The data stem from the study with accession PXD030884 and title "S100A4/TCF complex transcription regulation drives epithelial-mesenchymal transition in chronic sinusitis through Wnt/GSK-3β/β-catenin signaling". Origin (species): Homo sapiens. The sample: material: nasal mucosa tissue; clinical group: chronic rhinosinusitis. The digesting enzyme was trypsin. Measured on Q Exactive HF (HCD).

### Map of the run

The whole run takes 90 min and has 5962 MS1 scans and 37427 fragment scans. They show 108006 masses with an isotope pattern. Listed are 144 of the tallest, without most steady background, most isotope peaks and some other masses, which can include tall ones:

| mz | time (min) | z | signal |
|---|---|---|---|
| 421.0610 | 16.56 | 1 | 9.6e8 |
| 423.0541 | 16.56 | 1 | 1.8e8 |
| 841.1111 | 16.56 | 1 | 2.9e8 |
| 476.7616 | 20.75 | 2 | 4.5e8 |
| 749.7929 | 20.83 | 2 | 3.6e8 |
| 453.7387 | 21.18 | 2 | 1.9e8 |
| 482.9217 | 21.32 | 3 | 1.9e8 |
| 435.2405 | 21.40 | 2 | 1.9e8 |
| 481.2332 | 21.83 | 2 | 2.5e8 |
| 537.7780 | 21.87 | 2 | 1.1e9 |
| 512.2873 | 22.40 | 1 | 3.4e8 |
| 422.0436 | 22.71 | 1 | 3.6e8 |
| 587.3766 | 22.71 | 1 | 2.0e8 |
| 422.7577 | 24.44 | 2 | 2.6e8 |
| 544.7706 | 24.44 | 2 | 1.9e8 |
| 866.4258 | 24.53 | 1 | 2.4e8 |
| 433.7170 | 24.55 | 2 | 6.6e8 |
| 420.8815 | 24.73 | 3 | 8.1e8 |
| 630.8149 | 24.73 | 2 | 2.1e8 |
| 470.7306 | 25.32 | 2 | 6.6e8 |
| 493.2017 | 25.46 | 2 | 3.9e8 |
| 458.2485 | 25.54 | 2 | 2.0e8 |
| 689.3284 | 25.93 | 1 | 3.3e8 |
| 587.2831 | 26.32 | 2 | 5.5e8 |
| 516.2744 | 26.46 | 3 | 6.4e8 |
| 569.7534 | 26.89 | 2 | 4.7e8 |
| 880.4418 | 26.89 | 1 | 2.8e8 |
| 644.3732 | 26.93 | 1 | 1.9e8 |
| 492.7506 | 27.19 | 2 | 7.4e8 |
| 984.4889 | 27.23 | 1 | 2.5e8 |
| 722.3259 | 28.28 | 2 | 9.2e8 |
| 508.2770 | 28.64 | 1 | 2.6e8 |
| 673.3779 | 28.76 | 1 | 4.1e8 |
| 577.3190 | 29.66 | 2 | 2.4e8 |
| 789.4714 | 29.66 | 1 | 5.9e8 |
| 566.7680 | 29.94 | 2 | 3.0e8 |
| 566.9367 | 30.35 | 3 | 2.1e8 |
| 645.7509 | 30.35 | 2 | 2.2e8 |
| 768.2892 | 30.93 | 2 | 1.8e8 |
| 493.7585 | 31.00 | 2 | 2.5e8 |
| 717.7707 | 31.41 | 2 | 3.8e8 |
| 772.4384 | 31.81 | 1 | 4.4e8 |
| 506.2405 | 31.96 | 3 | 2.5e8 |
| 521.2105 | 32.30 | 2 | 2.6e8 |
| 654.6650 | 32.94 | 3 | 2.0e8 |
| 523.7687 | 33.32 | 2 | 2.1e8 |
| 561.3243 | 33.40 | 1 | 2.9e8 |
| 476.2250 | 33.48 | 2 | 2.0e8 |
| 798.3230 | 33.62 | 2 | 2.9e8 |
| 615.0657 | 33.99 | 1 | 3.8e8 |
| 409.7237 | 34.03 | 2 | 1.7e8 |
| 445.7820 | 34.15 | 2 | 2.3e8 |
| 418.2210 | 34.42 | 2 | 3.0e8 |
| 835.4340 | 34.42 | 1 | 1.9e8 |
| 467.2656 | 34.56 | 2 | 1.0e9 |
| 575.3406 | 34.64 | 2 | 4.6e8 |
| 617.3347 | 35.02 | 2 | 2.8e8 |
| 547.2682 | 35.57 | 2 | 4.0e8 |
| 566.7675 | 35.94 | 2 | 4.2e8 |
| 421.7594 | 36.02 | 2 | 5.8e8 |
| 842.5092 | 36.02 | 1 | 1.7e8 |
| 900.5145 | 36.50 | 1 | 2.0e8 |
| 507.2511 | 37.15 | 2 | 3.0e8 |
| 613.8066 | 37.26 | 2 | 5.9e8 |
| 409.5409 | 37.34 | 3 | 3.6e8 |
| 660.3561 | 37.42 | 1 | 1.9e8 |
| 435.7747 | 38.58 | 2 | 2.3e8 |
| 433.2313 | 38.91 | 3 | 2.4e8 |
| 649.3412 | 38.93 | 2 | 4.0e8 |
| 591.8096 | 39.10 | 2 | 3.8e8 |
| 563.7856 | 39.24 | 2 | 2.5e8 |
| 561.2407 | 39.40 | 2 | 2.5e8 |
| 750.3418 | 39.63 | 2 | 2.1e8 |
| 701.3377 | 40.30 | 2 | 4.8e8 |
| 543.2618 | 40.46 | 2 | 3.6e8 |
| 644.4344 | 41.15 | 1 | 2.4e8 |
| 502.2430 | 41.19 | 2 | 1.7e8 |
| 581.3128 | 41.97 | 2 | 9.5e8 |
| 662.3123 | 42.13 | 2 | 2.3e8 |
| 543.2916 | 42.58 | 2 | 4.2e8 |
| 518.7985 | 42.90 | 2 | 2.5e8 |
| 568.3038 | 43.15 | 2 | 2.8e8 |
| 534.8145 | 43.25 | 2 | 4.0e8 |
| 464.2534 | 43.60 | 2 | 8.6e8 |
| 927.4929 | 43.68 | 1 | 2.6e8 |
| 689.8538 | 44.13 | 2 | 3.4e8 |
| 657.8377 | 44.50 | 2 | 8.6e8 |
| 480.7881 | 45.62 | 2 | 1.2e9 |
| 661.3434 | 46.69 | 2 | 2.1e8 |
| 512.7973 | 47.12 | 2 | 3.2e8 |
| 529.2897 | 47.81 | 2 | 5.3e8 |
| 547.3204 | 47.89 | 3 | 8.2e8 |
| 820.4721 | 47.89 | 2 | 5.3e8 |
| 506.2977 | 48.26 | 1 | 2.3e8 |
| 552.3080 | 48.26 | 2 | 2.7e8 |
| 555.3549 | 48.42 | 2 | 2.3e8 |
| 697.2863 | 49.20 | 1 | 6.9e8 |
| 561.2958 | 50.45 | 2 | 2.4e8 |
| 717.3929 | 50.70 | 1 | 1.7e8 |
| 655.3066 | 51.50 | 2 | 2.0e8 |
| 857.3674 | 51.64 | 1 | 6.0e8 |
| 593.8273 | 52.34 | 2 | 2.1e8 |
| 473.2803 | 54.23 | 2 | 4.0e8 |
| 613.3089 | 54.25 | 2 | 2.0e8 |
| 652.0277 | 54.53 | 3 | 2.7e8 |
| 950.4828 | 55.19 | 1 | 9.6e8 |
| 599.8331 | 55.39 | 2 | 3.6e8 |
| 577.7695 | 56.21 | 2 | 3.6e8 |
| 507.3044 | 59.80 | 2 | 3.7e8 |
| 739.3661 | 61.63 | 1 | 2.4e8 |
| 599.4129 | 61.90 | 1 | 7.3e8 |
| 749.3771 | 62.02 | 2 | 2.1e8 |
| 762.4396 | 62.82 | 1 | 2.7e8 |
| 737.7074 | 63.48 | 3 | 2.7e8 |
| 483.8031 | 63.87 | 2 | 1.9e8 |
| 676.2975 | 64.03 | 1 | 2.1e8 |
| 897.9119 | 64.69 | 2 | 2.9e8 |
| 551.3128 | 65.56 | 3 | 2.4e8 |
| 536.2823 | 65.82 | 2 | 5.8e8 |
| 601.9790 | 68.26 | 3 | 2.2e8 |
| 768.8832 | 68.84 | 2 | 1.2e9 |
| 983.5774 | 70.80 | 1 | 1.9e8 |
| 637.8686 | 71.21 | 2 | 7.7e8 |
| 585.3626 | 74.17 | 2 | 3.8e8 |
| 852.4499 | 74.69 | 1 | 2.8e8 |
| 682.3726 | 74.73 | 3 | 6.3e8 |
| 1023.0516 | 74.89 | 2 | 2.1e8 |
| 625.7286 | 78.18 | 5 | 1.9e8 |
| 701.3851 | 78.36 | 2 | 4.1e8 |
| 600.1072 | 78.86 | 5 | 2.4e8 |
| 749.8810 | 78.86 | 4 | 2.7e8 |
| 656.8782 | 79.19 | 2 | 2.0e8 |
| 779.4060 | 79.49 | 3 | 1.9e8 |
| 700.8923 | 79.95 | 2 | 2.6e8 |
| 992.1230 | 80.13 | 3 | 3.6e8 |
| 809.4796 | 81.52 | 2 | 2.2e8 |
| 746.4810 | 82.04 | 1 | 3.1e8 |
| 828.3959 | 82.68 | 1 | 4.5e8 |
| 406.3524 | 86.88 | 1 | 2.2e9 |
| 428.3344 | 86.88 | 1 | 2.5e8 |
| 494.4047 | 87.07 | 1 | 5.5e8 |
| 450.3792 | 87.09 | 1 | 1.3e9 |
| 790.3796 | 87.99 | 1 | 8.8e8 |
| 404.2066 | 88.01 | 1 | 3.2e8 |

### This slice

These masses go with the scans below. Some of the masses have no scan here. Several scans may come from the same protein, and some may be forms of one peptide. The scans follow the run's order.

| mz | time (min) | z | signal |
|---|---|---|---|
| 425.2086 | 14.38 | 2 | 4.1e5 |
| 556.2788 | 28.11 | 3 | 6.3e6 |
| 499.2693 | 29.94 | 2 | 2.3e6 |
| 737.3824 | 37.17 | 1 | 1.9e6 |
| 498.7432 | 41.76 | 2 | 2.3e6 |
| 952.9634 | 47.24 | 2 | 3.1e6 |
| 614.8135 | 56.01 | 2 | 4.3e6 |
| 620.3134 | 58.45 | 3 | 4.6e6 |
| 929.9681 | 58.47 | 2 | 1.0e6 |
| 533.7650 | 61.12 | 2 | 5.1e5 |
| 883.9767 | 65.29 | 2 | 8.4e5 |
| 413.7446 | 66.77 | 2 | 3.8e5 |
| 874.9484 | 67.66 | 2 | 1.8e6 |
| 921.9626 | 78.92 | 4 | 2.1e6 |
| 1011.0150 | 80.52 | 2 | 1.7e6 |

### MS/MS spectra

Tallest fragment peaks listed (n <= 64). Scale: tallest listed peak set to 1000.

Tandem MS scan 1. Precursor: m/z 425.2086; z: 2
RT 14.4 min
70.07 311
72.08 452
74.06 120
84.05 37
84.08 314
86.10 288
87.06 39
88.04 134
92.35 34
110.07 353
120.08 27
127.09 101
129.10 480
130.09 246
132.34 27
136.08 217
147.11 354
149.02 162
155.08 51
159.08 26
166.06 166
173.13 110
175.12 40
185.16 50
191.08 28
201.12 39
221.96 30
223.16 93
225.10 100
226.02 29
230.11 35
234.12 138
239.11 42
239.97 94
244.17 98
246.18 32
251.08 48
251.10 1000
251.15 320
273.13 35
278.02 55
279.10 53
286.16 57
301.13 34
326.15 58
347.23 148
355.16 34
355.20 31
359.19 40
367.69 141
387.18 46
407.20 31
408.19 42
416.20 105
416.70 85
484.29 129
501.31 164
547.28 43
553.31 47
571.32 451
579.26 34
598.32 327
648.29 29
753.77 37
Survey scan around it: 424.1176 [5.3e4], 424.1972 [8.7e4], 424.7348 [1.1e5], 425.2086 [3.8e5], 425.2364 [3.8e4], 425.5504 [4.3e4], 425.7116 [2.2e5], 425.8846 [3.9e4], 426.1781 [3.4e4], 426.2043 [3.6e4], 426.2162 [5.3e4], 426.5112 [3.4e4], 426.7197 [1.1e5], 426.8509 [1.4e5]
Peak annotations:
147.11: y1 +K
246.18: y2 +V
347.23: y3 +T
484.29: y4 +H
571.32: y5 +S
286.16: y5^2
367.69: y6^2 +Y
279.10: b2 +DY
129.10: y1-H2O
130.09: y1-NH3
553.31: y5-H2O
359.19: y6-NH3^2
88.04: a1
251.10: a2
416.20: p-H2O^2
416.70: p-NH3^2
173.13: int(TV-CO)
201.12: int(TV)
225.10: int(SH)
239.11: int(HT)
326.15: int(SHT)
72.08: imm(V)
74.06: imm(T)
84.08: imm(K-NH3)
110.07: imm(H)
136.08: imm(Y)
Sequence: DYSHTVK
Assignment confidence: confident

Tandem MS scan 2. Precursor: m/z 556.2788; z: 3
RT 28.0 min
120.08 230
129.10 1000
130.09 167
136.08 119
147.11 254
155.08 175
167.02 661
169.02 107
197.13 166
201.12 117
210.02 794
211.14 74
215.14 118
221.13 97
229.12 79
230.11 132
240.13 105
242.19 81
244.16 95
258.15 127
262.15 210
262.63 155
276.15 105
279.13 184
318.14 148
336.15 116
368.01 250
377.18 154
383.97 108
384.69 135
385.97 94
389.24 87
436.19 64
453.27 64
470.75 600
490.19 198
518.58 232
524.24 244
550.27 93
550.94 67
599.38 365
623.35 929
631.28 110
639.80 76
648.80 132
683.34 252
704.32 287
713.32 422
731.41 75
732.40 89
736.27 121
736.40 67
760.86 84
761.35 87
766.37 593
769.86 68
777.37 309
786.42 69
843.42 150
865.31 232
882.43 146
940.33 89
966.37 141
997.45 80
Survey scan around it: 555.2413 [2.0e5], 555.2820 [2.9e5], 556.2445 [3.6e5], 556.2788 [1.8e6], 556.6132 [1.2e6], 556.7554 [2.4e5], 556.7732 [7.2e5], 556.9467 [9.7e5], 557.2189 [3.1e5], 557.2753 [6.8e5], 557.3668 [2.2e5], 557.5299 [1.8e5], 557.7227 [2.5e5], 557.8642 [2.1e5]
Peak annotations:
147.11: y1 +K
389.24: y3 +EL
599.38: y5 +LP
769.86: y13^2
258.15: b2 +KE
639.80: b11^2
704.32: b12^2 +E
760.86: b13^2 +L
129.10: y1-H2O
130.09: y1-NH3
242.19: y2-H2O
761.35: y13-NH3^2
240.13: b2-H2O
631.28: b11-NH3^2
550.27: p-H2O^3
136.08: imm(Y)
Sequence: KEYEQSESSLPELK
Assignment confidence: possible

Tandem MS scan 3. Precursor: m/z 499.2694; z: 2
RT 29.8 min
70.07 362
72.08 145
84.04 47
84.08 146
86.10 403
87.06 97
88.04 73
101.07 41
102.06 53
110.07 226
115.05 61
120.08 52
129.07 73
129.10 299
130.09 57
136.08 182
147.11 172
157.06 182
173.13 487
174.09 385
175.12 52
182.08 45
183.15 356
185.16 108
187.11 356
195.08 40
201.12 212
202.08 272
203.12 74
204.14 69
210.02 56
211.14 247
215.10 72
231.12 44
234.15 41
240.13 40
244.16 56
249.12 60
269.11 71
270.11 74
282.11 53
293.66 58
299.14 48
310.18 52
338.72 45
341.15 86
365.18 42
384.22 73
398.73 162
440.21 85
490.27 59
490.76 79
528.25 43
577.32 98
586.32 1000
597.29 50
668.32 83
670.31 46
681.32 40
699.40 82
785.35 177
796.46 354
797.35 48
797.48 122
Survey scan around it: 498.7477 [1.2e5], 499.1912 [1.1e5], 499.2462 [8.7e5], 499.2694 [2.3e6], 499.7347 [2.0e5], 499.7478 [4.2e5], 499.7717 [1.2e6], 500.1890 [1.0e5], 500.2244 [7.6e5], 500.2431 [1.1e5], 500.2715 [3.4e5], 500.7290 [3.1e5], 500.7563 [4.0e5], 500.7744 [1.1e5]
Peak annotations:
147.11: y1 +K
586.32: y6
293.66: y6^2
699.40: y7 +L
796.46: y8 +P
398.73: y8^2
202.08: b2 +NS
299.14: b3 +P
681.32: b7
129.10: y1-H2O
130.09: y1-NH3
282.11: b3-NH3
87.06: a1
174.09: a2
490.27: p-H2O^2
490.76: p-NH3^2
183.15: int(PL-CO)
211.14: int(PL)
270.11: int(PGD)
341.15: int(PGDA)
440.21: int(PGDAV)
70.07: imm(P)
72.08: imm(V)
84.08: imm(K-NH3)
86.10: imm(L/I)
88.04: imm(D)
Sequence: NSPLPGDAVK
Assignment confidence: confident

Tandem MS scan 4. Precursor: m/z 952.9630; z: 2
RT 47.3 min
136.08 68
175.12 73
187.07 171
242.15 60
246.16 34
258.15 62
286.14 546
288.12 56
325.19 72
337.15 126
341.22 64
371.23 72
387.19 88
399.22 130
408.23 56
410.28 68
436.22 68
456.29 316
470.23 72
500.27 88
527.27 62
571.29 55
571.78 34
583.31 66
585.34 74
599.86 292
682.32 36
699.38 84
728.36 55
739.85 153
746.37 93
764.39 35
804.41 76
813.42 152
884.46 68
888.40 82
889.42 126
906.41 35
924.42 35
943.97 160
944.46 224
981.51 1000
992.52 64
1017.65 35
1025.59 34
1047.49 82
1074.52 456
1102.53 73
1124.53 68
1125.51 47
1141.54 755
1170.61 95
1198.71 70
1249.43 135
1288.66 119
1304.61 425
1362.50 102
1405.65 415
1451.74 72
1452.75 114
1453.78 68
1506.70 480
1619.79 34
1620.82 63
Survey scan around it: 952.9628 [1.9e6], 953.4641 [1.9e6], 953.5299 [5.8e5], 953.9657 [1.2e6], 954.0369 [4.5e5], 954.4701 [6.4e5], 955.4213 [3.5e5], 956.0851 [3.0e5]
Peak annotations:
175.12: y1 +R
246.16: y2 +A
456.29: y4 +PI
585.34: y5 +E
699.38: y6 +N
813.42: y7 +N
884.46: y8 +A
981.51: y9 +P
1141.54: y10 +C[Carbamidomethyl]
1304.61: y11 +Y
1405.65: y12 +T
1506.70: y13 +T
1619.79: y14 +I
187.07: b2 +GE
286.14: b3 +V
399.22: b4 +I
500.27: b5 +T
764.39: b7 +TY
924.42: b8 +C[Carbamidomethyl]
1124.53: y10-NH3
583.31: b6-H2O
746.37: b7-H2O
906.41: b8-H2O
258.15: a3
371.23: a4
136.08: imm(Y)
Sequence: GEVITTYC[Carbamidomethyl]PANNEPIAR
Assignment confidence: confident

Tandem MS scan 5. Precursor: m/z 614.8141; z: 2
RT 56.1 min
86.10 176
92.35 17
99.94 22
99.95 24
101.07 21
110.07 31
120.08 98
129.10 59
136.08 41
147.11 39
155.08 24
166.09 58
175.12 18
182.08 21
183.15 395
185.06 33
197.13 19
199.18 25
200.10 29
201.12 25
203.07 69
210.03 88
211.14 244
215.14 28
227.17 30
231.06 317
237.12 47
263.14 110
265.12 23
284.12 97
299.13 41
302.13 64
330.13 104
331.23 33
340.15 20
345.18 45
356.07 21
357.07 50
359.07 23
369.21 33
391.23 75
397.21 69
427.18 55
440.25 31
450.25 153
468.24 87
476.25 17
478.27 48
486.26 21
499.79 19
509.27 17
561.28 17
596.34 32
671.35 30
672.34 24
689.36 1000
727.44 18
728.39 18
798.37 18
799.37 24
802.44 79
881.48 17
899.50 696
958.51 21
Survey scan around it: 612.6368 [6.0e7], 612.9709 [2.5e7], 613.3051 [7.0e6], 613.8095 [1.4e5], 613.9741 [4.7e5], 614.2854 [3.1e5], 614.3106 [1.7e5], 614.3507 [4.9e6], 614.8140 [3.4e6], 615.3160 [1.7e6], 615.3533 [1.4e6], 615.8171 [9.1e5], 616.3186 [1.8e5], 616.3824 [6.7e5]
Peak annotations:
147.11: y1 +K
391.23: y3 +PF
478.27: y4 +S
689.36: y6 +PN
345.18: y6^2
802.44: y7 +I
899.50: y8 +P
450.25: y8^2
499.79: y9^2 +V
231.06: b2 +DD
330.13: b3 +V
427.18: b4 +P
129.10: y1-H2O
671.35: y6-H2O
672.34: y6-NH3
881.48: y8-H2O
203.07: a2
302.13: a3
183.15: int(PI-CO)
197.13: int(VP)
211.14: int(PI)
299.13: int(PNS)
509.27: int(PIPNS)
86.10: imm(L/I)
120.08: imm(F)
Sequence: DDVPIPNSPFK
Assignment confidence: confident

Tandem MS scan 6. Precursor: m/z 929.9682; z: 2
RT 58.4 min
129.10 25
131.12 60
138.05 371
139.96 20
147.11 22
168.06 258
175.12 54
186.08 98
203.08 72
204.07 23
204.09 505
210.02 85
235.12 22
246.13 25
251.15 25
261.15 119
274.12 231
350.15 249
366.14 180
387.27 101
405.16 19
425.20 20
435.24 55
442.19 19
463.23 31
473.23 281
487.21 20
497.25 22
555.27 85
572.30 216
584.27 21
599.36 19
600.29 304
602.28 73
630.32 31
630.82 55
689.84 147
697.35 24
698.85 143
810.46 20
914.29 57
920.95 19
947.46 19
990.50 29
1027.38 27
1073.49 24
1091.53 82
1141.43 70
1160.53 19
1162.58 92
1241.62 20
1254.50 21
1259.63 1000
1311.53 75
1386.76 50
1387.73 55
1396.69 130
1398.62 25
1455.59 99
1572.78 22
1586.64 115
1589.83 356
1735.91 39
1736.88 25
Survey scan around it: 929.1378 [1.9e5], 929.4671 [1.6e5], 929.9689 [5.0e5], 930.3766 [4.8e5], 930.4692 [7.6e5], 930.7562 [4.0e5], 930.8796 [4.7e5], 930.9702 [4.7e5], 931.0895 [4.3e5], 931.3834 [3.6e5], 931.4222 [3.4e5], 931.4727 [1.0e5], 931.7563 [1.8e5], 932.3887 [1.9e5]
Peak annotations:
175.12: y1 +R
387.27: y3 +LV
599.36: y5 +PD
990.50: y9
1091.53: y10 +T
1162.58: y11 +A
1259.63: y12 +P
630.32: y12^2
1396.69: y13 +H
698.85: y13^2
203.08: b2 +MA
350.15: b3 +F
463.23: b4 +I
600.29: b5 +H
697.35: b6 +P
1241.62: y12-H2O
689.84: y13-H2O^2
435.24: a4
572.30: a5
920.95: p-H2O^2
Sequence: MAFIHPATGGYNPDLVR
Assignment confidence: confident

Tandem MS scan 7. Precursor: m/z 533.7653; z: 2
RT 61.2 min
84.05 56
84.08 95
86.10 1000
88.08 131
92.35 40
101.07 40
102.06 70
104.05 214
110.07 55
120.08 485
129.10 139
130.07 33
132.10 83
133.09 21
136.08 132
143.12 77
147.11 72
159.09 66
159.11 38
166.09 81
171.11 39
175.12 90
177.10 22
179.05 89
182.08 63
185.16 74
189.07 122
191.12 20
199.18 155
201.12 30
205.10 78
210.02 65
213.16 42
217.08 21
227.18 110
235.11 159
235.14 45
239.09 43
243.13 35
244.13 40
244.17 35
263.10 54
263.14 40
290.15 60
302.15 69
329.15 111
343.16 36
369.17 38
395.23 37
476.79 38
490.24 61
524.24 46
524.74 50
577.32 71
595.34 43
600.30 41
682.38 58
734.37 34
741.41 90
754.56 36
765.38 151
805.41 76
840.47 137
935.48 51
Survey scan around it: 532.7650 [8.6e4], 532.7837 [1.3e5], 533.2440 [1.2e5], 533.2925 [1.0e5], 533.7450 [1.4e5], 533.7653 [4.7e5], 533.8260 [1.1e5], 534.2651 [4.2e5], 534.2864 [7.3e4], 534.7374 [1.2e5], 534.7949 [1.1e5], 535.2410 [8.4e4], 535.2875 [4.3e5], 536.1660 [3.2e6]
Peak annotations:
166.09: y1 +F
765.38: y7
935.48: y9 +GI
189.07: b2 +MG
302.15: b3 +I
343.16: int(GGLD)
84.05: imm(E-H2O)
84.08: imm(K-NH3)
86.10: imm(L/I)
102.06: imm(E)
104.05: imm(M)
120.08: imm(F)
Sequence: MGIGGLDKEF
Assignment confidence: unlikely

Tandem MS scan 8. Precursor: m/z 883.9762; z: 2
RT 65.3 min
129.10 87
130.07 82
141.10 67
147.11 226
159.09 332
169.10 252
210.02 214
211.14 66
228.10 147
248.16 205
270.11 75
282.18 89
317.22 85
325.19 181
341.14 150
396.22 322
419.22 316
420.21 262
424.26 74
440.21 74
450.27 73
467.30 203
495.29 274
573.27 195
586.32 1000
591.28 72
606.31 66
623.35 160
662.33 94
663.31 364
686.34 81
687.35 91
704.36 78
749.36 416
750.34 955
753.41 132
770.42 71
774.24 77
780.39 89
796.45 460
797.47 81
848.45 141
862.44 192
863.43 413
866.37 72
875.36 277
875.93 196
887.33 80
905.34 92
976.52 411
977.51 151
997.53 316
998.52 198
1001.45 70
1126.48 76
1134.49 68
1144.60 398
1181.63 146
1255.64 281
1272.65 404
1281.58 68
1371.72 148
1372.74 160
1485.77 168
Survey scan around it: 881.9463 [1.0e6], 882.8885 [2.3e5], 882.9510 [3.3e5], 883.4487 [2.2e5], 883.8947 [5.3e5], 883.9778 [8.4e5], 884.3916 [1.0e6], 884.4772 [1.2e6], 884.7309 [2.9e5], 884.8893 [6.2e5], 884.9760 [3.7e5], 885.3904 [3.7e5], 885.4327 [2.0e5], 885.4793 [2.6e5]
Compared with scan 3, the neutral mass is about 769.41 Da heavier. The peaks in common include that scan's y1, y6 and y8.
Peak annotations:
147.11: y1 +K
317.22: y3 +AV
586.32: y6 +PGD
796.45: y8 +PL
997.53: y10 +NS
1144.60: y11 +F
1272.65: y12 +Q
1371.72: y13 +V
1485.77: y14 +N
848.45: y16^2 +PL
169.10: b2 +AP
282.18: b3 +L
396.22: b4 +N
495.29: b5 +V
623.35: b6 +Q
770.42: b7 +F
1181.63: b11
129.10: y1-H2O
141.10: a2
467.30: a5
270.11: int(PGD)
325.19: int(PLN)
341.14: int(PGDA)
424.26: int(PLNV)
440.21: int(PGDAV)
Sequence: APLNVQFNSPLPGDAVK
Assignment confidence: confident

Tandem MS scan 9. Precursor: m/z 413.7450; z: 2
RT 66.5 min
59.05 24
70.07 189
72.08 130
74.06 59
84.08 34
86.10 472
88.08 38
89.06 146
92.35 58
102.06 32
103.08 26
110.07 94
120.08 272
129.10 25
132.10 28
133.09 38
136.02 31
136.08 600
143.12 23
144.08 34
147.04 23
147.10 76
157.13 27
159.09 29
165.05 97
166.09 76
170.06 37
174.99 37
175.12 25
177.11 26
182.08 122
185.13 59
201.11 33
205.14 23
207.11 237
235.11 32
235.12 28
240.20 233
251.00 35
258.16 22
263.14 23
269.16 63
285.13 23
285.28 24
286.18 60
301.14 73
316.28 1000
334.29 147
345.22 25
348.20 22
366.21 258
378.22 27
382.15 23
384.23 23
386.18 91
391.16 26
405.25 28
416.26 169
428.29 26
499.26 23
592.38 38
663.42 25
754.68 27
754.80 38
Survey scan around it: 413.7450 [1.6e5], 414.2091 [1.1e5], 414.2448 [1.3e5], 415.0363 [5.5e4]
Peak annotations:
132.10: y1 +L
269.16: y2 +H
366.21: y3 +P
592.38: y5 +LL
663.42: y6 +A
235.11: b2 +YA
348.20: b6^2
207.11: a2
70.07: imm(P)
86.10: imm(L/I)
110.07: imm(H)
136.08: imm(Y)
Sequence: YALLPHL
Assignment confidence: possible

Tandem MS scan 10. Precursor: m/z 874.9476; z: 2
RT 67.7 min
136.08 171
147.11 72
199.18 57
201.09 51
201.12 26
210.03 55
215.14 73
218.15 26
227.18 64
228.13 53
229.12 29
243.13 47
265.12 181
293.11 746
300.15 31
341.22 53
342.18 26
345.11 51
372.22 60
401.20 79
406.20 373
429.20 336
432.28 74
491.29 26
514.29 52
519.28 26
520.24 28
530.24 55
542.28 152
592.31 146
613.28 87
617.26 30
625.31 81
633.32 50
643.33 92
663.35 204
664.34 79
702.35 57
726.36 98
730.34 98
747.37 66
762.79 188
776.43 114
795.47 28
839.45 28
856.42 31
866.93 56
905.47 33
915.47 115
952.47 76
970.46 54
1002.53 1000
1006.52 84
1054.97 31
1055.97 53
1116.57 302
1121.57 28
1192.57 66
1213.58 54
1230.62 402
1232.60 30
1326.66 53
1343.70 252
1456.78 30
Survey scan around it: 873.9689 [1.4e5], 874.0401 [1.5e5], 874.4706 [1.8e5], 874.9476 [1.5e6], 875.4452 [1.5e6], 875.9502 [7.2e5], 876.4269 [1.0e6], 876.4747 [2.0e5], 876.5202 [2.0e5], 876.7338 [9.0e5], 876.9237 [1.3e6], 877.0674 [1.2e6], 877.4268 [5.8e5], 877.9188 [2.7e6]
Peak annotations:
147.11: y1 +K
218.15: y2 +A
432.28: y4 +TL
592.31: y5 +C[Carbamidomethyl]
663.35: y6 +A
776.43: y7 +L
905.47: y8 +E
1002.53: y9 +P
1116.57: y10 +N
1230.62: y11 +N
1343.70: y12 +L
1456.78: y13 +I
293.11: b2 +YE
406.20: b3 +I
519.28: b4 +L
633.32: b5 +N
747.37: b6 +N
201.12: y2-NH3
1213.58: y11-NH3
1326.66: y12-NH3
730.34: b6-NH3
265.12: a2
491.29: a4
199.18: int(IL-CO)
215.14: int(TL)
227.18: int(IL)
228.13: int(LN)
243.13: int(EI)
341.22: int(ILN)
342.18: int(LNN)
136.08: imm(Y)
Sequence: YEILNNPELAC[Carbamidomethyl]TLAK
Assignment confidence: confident

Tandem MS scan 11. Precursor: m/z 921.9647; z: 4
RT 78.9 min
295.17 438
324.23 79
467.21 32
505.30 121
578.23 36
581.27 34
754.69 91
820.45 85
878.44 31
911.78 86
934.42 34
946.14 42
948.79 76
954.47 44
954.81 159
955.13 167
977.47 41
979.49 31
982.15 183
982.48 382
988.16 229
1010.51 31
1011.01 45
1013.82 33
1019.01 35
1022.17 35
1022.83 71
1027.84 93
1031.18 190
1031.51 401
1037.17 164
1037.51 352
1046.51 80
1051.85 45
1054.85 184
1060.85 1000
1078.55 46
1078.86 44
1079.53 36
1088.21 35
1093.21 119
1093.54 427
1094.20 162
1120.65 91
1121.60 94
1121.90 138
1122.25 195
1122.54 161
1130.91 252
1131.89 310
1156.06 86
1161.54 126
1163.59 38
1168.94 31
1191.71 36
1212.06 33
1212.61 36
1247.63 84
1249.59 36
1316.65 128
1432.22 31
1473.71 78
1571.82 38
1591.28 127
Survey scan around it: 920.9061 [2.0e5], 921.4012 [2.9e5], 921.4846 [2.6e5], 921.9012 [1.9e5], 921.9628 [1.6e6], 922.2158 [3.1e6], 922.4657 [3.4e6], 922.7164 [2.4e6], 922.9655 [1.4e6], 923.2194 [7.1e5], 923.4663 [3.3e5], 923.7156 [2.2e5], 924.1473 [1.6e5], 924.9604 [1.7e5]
Peak annotations:
295.17: y2 +LY
505.30: y4 +PI
1163.59: y22^2
1010.51: y28^3
467.21: b8^2
1161.54: b10 +VE
581.27: b10^2
1571.82: b14
1019.01: b19^2
1247.63: b24^2
954.47: b27^3 +HTE
988.16: b28^3 +T
1037.17: b29^3 +F
1060.85: b30^3 +A
1093.21: b31^3 +P
1130.91: b32^3 +I
324.23: int(PIL)
1037.51: b29^3 iso1
1093.54: b31^3 iso1
Sequence: VMDRPGNYVEPTIVTGLGHDASIAHTETFAPILY
Assignment confidence: probable

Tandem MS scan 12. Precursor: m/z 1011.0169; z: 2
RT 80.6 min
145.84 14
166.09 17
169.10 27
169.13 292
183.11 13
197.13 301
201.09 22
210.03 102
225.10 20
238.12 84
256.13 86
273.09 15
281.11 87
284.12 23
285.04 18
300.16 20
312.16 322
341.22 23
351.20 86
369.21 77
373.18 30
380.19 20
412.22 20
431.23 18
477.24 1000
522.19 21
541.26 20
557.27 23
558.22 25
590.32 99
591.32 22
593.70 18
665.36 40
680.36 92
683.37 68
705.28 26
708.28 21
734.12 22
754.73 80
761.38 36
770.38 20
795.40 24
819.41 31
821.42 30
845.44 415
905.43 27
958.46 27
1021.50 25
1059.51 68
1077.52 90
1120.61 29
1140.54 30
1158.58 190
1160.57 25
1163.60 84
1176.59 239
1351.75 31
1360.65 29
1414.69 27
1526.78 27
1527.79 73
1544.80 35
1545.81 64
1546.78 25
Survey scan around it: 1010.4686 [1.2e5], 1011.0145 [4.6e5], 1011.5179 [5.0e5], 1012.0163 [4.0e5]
Peak annotations:
166.09: y1 +F
281.11: y2 +D
380.19: y3 +V
477.24: y4 +P
590.32: y5 +L
845.44: y8 +PAS
683.37: b8
1077.52: b12
1176.59: b13 +V
1544.80: b17
183.11: b2-H2O
665.36: b8-H2O
1059.51: b12-H2O
1158.58: b13-H2O
1526.78: b17-H2O
169.10: int(PA)
169.13: int(VP-CO)
197.13: int(VP)
238.12: int(PAS-H2O)
256.13: int(PAS)
312.16: int(PVD)
369.21: int(PASL)
1545.81: b17 iso1
Sequence: VTASGPGLSSYGVPASLPVDF
Assignment confidence: probable

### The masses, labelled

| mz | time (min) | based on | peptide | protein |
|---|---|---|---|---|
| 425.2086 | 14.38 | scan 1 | DYSHTVK | FLNB |
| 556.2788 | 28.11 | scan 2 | KEYEQSESSLPELK (only a guess) | ZGRF1, if the peptide is right |
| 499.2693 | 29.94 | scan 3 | NSPLPGDAVK | FLNB |
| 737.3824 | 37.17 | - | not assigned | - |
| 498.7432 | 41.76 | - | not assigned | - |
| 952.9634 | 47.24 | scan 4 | GEVITTYC[Carbamidomethyl]PANNEPIAR | ALDH7A1 |
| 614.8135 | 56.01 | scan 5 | DDVPIPNSPFK | FLNB |
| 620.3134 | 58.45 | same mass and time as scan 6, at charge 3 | MAFIHPATGGYNPDLVR | FLNB |
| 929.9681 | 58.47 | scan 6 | MAFIHPATGGYNPDLVR | FLNB |
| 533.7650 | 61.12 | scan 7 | MGIGGLDKEF (only a guess) | NSF, if the peptide is right |
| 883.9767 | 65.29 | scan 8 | APLNVQFNSPLPGDAVK | FLNB |
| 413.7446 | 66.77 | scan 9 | YALLPHL (only a guess) | GAA, if the peptide is right |
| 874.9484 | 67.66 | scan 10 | YEILNNPELAC[Carbamidomethyl]TLAK | YWHAQ |
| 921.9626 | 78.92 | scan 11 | VMDRPGNYVEPTIVTGLGHDASIAHTETFAPILY | ALDH7A1 |
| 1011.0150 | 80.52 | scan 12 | VTASGPGLSSYGVPASLPVDF | FLNB |

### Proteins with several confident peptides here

- Scans 1, 3, 5, 6, 8 and 12: 6 peptides of Filamin-B (FLNB, O75369). These scans cover residues 633-649, 878-894, 903-909, 1309-1319 and 1520-1540 of its 2602 residues.
- Scans 4 and 11: 2 peptides of Alpha-aminoadipic semialdehyde dehydrogenase (ALDH7A1, P49419). These scans cover residues 63-79 and 401-434 of its 539 residues.